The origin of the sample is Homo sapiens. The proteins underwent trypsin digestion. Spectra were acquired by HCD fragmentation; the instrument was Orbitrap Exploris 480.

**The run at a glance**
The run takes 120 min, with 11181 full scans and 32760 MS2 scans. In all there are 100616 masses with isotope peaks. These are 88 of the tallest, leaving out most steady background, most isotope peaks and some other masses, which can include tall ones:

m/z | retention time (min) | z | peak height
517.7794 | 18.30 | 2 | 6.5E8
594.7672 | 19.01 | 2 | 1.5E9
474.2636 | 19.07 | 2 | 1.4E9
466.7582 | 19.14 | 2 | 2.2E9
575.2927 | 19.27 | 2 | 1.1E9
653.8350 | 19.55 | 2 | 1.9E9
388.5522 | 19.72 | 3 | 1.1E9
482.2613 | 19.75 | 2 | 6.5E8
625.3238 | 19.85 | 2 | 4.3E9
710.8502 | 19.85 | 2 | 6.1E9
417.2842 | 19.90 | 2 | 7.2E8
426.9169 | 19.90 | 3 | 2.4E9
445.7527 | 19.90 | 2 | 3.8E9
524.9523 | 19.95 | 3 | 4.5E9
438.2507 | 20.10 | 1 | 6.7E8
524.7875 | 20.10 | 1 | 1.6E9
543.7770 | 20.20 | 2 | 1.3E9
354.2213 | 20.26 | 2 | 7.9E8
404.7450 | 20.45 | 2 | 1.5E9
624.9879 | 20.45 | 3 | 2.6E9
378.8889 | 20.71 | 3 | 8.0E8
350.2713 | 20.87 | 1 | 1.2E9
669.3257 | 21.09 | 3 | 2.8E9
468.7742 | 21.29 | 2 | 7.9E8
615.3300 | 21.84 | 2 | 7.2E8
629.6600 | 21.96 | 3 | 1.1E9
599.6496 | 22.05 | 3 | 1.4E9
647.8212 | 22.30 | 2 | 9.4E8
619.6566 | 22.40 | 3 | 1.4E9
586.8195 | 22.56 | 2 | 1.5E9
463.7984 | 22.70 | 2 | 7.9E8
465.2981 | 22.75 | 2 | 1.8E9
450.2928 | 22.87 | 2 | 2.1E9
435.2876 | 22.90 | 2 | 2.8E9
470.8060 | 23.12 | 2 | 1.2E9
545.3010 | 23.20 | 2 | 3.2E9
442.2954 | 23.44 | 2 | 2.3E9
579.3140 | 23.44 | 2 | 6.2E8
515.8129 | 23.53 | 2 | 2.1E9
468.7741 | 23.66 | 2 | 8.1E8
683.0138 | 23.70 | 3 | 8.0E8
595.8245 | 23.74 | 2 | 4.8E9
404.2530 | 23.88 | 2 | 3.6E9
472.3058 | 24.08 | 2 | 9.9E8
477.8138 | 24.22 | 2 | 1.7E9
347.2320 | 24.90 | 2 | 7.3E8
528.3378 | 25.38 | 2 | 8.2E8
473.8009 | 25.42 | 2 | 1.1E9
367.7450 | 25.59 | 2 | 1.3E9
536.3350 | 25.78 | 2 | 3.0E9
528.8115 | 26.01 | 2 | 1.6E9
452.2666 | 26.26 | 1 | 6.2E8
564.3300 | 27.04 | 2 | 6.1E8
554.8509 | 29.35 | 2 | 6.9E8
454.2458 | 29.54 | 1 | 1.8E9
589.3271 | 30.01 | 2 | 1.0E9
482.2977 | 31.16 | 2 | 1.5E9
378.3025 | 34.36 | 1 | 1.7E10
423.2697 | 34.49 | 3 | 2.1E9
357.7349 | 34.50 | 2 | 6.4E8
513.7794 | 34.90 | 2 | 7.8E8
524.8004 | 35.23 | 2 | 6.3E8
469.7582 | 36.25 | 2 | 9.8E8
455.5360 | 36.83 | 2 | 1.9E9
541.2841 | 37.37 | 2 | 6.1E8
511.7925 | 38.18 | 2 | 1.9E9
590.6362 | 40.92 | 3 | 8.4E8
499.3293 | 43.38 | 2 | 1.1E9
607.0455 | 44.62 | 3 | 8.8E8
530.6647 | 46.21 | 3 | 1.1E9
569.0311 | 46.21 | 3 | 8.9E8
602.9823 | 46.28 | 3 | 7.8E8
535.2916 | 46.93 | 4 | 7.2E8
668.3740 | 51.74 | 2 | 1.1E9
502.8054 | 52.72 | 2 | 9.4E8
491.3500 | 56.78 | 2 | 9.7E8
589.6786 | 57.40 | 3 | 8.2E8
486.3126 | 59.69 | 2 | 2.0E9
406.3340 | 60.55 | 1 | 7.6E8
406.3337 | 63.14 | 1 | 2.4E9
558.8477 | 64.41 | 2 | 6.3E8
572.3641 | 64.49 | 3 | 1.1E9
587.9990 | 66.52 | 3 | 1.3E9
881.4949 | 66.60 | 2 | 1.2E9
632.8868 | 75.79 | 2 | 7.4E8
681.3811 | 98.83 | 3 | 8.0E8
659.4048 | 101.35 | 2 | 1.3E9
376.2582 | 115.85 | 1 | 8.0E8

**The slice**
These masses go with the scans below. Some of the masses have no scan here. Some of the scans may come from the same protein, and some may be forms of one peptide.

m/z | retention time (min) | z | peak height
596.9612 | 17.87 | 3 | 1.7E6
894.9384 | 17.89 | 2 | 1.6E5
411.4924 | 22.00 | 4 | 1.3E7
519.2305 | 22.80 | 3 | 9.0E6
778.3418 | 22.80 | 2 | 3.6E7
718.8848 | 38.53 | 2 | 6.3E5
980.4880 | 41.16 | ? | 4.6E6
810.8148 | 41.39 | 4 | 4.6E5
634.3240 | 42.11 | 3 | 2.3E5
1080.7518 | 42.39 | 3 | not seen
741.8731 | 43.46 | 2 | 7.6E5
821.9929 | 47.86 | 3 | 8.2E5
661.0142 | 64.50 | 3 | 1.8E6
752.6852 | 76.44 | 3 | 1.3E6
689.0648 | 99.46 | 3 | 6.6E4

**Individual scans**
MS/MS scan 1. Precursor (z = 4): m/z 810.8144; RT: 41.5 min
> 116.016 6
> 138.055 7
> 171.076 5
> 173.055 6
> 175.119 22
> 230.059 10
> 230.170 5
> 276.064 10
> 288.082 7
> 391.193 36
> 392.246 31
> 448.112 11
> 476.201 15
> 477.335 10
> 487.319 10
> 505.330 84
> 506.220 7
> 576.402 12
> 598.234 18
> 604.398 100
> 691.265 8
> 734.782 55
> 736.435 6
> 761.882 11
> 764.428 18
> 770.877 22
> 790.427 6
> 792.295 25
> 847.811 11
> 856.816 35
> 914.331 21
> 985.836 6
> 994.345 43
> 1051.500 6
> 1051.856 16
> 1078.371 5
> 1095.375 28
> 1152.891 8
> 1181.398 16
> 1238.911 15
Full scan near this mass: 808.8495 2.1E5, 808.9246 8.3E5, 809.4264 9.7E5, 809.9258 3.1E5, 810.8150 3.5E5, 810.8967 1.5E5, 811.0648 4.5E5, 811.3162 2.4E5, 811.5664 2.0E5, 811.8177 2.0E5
Fragment assignments: b3 at 604.398, b2 at 505.330, y12^2+ at 734.782, y16^2+ at 994.345, y3 at 391.193, y14^2+ at 856.816, b1 at 392.246, y18^2+ at 1095.375, y13^2+ at 792.295, y1 at 175.119, y15^2+ at 914.331, b4 at 764.428, y9^2+ at 598.234, y20^2+ at 1181.398, y17^2+ at 1051.856, y7^2+ at 476.201, y21^2+ at 1238.911, a3 at 576.402, y14-H2O^2+ at 847.811, internal C[+57.0215]N[+0.9840]GD at 448.112, a2 at 477.335, internal C[+57.0215]N[+0.9840] at 276.064, b2-H2O at 487.319, y19^2+ at 1152.891, y11^2+ at 691.265, internal N[+0.9840]GD at 288.082, y4 at 506.220, a4 at 736.435, y16-NH3^2+ at 985.836, internal N[+0.9840]G at 173.055, b7 at 1051.500
Putative IDs: {"[+304.2071]-SLVC[+57.0215]N[+0.9840]GDSDC[+57.0215]DEDSADEDRC[+57.0215]EDSER": "almost certain"}

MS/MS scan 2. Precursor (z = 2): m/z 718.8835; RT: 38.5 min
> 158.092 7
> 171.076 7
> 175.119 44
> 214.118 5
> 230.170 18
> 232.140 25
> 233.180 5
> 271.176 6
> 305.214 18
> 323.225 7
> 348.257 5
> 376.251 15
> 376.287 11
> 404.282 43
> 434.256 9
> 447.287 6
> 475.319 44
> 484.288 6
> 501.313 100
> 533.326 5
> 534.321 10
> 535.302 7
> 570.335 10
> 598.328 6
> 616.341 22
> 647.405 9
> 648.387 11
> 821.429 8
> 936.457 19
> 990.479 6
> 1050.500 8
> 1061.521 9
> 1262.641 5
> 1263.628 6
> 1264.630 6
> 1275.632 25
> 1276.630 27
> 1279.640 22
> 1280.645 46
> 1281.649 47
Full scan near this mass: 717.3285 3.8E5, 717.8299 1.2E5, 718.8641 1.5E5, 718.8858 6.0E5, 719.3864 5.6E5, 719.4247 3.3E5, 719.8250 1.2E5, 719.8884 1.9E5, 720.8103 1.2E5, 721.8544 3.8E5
Fragment assignments: y4 at 501.313, y1 at 175.119, y5 at 616.341, b7 at 936.457, intact tag at 305.214, b1 at 376.251, b3 at 534.321, y10 at 1061.521, b6 at 821.429, b8 at 1050.500, y1-NH3 at 158.092, b2 at 447.287, y2-NH3 at 271.176, y9 at 990.479, y4-NH3 at 484.288, a1 at 348.257, internal NV at 214.118, b10 at 1262.641
Putative IDs: {"[+304.2071]-AASGTQ[+0.9840]N[+0.9840]NVLR": "almost certain"}

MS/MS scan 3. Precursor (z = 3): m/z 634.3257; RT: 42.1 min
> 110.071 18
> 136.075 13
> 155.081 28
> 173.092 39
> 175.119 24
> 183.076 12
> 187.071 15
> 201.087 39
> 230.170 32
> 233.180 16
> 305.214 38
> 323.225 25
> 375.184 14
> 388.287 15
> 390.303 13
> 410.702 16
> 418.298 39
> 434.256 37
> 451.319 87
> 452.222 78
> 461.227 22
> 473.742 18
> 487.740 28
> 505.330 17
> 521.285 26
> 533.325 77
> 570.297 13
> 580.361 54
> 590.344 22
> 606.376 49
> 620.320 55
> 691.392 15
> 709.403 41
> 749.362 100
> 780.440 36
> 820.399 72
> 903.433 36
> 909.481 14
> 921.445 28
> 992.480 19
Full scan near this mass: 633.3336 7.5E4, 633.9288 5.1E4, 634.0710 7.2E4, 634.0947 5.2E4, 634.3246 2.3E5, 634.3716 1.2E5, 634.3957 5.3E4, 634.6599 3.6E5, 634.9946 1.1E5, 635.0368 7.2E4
Fragment assignments: b4 at 749.362, y1 at 451.319, b5 at 820.399, b3 at 620.320, y2 at 580.361, y3 at 709.403, internal EA at 201.087, internal AT at 173.092, intact tag at 305.214, b1 at 434.256, b6-H2O at 903.433, y4 at 780.440, internal AT-H2O at 155.081, b6 at 921.445, b7 at 992.480, y3-H2O at 691.392, internal GE at 187.071, y5 at 909.481, internal EA-H2O at 183.076
Putative IDs: {"[+304.2071]-EGEEATAEAEEK[+304.2071]": "almost certain"}

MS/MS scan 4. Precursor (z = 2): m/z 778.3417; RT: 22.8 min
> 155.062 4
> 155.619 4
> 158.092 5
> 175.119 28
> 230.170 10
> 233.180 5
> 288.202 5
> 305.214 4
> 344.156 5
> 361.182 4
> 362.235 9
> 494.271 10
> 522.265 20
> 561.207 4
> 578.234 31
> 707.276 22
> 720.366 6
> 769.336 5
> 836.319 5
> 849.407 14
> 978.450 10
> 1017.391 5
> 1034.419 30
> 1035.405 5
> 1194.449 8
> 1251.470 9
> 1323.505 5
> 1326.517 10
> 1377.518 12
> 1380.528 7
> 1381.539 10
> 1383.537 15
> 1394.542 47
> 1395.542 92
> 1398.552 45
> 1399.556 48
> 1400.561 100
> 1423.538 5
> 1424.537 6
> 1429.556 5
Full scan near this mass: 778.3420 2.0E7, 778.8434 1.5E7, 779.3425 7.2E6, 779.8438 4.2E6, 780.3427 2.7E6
Fragment assignments: y5 at 578.234, y9 at 1034.419, y1 at 175.119, y6 at 707.276, b2 at 522.265, b5 at 849.407, a2 at 494.271, b6 at 978.450, b1 at 362.235, y10 at 1194.449, b4 at 720.366, y7 at 836.319, y9-NH3 at 1017.391, y1-NH3 at 158.092, parent-H2O^2+ at 769.336, y3-NH3 at 344.156, y3 at 361.182, y5-NH3 at 561.207, intact tag at 305.214
Putative IDs: {"[+304.2071]-GC[+57.0215]PTEEGC[+57.0215]GER": "almost certain"}

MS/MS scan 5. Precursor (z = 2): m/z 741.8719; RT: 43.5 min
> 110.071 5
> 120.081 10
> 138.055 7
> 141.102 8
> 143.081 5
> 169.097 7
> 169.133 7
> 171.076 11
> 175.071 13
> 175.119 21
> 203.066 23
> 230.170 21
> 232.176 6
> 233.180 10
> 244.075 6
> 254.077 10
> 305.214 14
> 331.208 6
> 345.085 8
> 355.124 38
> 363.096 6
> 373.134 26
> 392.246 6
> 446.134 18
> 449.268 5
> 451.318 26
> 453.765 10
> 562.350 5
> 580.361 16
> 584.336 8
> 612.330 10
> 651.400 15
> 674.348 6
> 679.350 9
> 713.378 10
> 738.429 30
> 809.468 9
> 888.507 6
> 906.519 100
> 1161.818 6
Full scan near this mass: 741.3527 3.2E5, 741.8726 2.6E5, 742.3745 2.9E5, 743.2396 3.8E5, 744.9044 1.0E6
Fragment assignments: y6 at 906.519, y4 at 738.429, y1 at 451.318, b2 at 203.066, b4-H2O at 446.134, y2 at 580.361, y3 at 651.400, intact tag at 305.214, a2 at 175.071, y6^2+ at 453.765, y5 at 809.468, internal PA-CO at 141.102, b3-H2O at 345.085, internal PA at 169.097, b3 at 363.096, y6-H2O at 888.507, y2-H2O at 562.350
Putative IDs: {"DSC[+57.0215]TLPASAEK[+304.2071]": "almost certain"}

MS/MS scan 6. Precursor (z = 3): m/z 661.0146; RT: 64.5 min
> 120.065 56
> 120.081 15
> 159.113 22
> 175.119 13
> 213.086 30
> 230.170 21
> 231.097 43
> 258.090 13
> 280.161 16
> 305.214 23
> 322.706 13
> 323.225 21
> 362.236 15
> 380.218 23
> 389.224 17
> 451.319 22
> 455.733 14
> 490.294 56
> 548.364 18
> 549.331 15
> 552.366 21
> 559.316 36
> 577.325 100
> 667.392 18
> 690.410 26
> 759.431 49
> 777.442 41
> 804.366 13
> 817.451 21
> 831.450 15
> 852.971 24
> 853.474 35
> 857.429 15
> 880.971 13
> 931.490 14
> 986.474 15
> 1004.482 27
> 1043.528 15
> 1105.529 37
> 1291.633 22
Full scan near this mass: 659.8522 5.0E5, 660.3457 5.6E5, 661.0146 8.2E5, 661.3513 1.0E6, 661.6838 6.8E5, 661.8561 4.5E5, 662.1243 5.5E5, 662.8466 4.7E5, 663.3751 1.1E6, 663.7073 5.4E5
Fragment assignments: b3 at 577.325, b2 at 490.294, y1 at 120.065, b5-H2O at 759.431, y2-H2O at 231.097, b5 at 777.442, y10 at 1105.529, b3-H2O at 559.316, y9 at 1004.482, b4 at 690.410, intact tag at 305.214, y12 at 1291.633, b10^2+ at 667.392, b13^2+ at 831.450, y9-H2O at 986.474, b1 at 362.236, a3 at 549.331, b15^2+ at 931.490, y7 at 804.366, internal PC[+57.0215] at 258.090
Putative IDs: {"[+304.2071]-GQSISVTSIRPC[+57.0215]AAET": "almost certain"}

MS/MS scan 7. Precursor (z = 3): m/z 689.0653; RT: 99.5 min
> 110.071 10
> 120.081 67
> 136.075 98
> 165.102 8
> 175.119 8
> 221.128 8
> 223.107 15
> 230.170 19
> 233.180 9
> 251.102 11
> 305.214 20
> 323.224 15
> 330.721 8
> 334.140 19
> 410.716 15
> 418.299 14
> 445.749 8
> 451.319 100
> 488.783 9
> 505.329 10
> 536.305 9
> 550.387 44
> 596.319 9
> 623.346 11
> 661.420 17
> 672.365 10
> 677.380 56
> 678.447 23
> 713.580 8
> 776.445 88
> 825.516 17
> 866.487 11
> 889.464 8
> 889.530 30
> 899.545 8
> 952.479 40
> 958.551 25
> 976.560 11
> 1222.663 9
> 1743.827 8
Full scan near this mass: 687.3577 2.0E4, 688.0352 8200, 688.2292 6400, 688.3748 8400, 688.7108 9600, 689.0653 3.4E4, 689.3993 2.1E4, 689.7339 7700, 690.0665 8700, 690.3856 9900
Fragment assignments: y1 at 451.319, imm Y at 136.075, b5 at 776.445, imm F at 120.081, b4 at 677.380, y2 at 550.387, b6 at 889.530, b7-H2O at 958.551, y3 at 678.447, intact tag at 305.214, y4 at 825.516, y3-NH3 at 661.420, internal SY-CO at 223.107, b1 at 418.299, internal SY at 251.102, b7 at 976.560, b2 at 505.329, b9-H2O at 1222.663, y6-H2O^2+ at 536.305
Putative IDs: {"[+304.2071]-LSGN[+0.9840]VLSYTFQVK[+304.2071]": "almost certain"}

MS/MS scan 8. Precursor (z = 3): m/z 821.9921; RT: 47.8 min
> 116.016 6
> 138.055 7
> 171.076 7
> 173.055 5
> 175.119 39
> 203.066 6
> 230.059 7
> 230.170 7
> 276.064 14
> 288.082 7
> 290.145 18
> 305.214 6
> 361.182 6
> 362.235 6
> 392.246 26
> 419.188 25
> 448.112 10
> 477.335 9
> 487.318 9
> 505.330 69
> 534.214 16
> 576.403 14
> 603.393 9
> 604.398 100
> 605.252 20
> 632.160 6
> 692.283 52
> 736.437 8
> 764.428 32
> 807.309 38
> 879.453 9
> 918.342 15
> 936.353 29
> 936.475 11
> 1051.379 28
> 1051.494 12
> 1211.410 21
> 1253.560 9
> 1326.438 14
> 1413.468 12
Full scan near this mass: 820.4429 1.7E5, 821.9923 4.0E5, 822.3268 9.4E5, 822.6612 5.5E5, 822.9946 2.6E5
Against scan 1, the neutral mass is about 776.27 Da lighter. Shared peaks include scan 1's b1, b2, b3, b4, b7 and y1.
Fragment assignments: b3 at 604.398, b2 at 505.330, y6 at 692.283, y1 at 175.119, y7 at 807.309, b4 at 764.428, y8 at 936.353, y9 at 1051.379, b1 at 392.246, y3 at 419.188, y10 at 1211.410, y5 at 605.252, y2 at 290.145, y4 at 534.214, y8-H2O at 918.342, a3 at 576.403, y11 at 1326.438, internal C[+57.0215]N[+0.9840] at 276.064, b7 at 1051.494, y12 at 1413.468, b6 at 936.475, internal C[+57.0215]N[+0.9840]GD at 448.112, a2 at 477.335, b2-H2O at 487.318, b5 at 879.453, b9 at 1253.560, a4 at 736.437, internal N[+0.9840]GD at 288.082, internal DS at 203.066, intact tag at 305.214, internal N[+0.9840]G at 173.055
Putative IDs: {"[+304.2071]-SLVC[+57.0215]N[+0.9840]GDSDC[+57.0215]DEDSADEDR": "almost certain"}

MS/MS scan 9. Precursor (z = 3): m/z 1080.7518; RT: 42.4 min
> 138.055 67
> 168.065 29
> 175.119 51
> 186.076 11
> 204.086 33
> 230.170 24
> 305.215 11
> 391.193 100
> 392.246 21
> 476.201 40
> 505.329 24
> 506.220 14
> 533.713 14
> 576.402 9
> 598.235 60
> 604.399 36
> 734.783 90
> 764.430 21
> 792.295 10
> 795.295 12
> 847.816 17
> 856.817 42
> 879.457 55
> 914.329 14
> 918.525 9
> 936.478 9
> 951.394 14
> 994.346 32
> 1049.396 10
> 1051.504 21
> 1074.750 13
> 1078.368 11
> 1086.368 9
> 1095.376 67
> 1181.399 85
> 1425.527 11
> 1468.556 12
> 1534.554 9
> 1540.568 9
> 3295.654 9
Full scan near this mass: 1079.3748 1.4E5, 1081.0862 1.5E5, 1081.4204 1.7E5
The same neutral mass as scan 1, in a different charge state. Recurring here: that scan's y9^2+, y12^2+, y13^2+, y14^2+, y15^2+, y16^2+, y18^2+ and y20^2+.
Fragment assignments: y3 at 391.193, y12^2+ at 734.783, y20^2+ at 1181.399, y18^2+ at 1095.376, y9^2+ at 598.235, b5 at 879.457, y1 at 175.119, y14^2+ at 856.817, y7^2+ at 476.201, b3 at 604.399, y16^2+ at 994.346, b2 at 505.329, b7 at 1051.504, b1 at 392.246, b4 at 764.430, y14-H2O^2+ at 847.816, y15^2+ at 914.329, y7 at 951.394, y8^2+ at 533.713, y4 at 506.220, parent-H2O^3+ at 1074.750, y12 at 1468.556, y6 at 795.295, intact tag at 305.215, b22^2+ at 1425.527, y13^2+ at 792.295, y8-NH3 at 1049.396, a3 at 576.402, b6 at 936.478, y18-H2O^2+ at 1086.368
Putative IDs: {"[+304.2071]-SLVC[+57.0215]N[+0.9840]GDSDC[+57.0215]DEDSADEDRC[+57.0215]EDSER": "almost certain"}

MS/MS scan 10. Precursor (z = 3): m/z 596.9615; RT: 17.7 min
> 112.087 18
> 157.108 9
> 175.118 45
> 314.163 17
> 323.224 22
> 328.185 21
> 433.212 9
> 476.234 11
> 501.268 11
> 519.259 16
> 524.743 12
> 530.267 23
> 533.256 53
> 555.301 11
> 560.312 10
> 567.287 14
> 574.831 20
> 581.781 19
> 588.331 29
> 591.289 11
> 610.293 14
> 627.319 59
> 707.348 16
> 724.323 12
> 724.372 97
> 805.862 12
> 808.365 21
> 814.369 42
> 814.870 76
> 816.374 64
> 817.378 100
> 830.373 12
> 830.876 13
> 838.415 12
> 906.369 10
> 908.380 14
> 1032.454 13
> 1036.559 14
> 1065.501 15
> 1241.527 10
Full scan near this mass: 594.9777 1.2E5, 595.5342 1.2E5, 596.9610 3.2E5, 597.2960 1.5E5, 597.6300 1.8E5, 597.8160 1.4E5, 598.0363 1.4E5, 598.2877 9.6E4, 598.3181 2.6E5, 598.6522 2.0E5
Fragment assignments: y8 at 724.372, y7 at 627.319, b6^2+ at 533.256, y1 at 175.118, y6 at 530.267, b7^2+ at 581.781, imm R-NH3 at 112.087, y7^2+ at 314.163, y8-NH3 at 707.348, b6 at 1065.501, y7-NH3 at 610.293, b6-NH3^2+ at 524.743, y9 at 838.415, b5^2+ at 476.234, parent-NH3^3+ at 591.289, y12 at 1241.527, y1-H2O at 157.108, y5 at 433.212
Putative IDs: {"[+304.2071]-SREC[+57.0215]NNPPPSGGGR": "almost certain"}

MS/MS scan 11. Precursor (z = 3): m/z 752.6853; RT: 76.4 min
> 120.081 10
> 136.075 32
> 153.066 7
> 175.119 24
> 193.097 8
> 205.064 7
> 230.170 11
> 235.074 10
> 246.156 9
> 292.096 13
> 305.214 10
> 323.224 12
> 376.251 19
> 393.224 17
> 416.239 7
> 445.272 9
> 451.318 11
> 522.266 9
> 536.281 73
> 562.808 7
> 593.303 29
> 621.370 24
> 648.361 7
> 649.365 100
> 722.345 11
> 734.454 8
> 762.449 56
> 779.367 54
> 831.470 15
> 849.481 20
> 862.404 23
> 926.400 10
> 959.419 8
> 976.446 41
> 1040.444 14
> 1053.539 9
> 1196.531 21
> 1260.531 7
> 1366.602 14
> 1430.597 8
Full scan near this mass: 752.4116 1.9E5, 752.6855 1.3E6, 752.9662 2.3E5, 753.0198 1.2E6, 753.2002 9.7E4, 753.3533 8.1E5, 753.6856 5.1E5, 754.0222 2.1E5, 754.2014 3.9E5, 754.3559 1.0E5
Fragment assignments: b3 at 649.365, b2 at 536.281, b4 at 762.449, y7 at 779.367, y9-CH4SO at 976.446, imm Y at 136.075, y5 at 593.303, y1 at 175.119, a3 at 621.370, y8-CH4SO at 862.404, y11-CH4SO at 1196.531, b5 at 849.481, b1 at 376.251, y3 at 393.224, b5-H2O at 831.470, y9 at 1040.444, internal SM[+15.9949]G at 292.096, y6 at 722.345, intact tag at 305.214, y8 at 926.400, imm F at 120.081, internal SM[+15.9949] at 235.074, y4 at 522.266, b7 at 1053.539, y2 at 246.156, a4 at 734.454, y13-CH4SO at 1430.597, y11 at 1260.531, internal M[+15.9949]G at 205.064
Putative IDs: {"[+304.2071]-AC[+57.0215]LISM[+15.9949]GYNM[+15.9949]GEAEFAR": "almost certain"}

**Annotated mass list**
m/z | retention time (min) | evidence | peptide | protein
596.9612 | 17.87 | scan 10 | [+304.2071]-SREC[+57.0215]NNPPPSGGGR | C7
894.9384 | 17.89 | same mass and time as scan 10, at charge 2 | [+304.2071]-SREC[+57.0215]NNPPPSGGGR | C7
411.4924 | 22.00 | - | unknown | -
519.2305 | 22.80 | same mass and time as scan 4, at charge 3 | [+304.2071]-GC[+57.0215]PTEEGC[+57.0215]GER | C7
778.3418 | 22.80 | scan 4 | [+304.2071]-GC[+57.0215]PTEEGC[+57.0215]GER | C7
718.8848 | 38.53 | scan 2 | [+304.2071]-AASGTQ[+0.9840]N[+0.9840]NVLR | C7
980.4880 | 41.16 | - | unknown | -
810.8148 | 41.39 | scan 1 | [+304.2071]-SLVC[+57.0215]N[+0.9840]GDSDC[+57.0215]DEDSADEDRC[+57.0215]EDSER | C7
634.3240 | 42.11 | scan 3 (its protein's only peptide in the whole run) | [+304.2071]-EGEEATAEAEEK[+304.2071] | FLII (rests on one peptide)
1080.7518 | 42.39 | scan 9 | [+304.2071]-SLVC[+57.0215]N[+0.9840]GDSDC[+57.0215]DEDSADEDRC[+57.0215]EDSER | C7
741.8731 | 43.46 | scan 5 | DSC[+57.0215]TLPASAEK[+304.2071] | C7
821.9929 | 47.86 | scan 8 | [+304.2071]-SLVC[+57.0215]N[+0.9840]GDSDC[+57.0215]DEDSADEDR | C7
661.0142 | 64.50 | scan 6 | [+304.2071]-GQSISVTSIRPC[+57.0215]AAET | C7
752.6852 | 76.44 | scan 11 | [+304.2071]-AC[+57.0215]LISM[+15.9949]GYNM[+15.9949]GEAEFAR | ACTN1 (or a close relative)
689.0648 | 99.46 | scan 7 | [+304.2071]-LSGN[+0.9840]VLSYTFQVK[+304.2071] | C7

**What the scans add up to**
- Scans 1, 2, 4, 5, 6, 7, 8, 9 and 10: 8 peptides of Complement component C7 (C7, P10643). These scans cover residues 78-88, 100-124, 179-191, 362-372, 520-533, 761-771 and 827-842 of its 843 residues.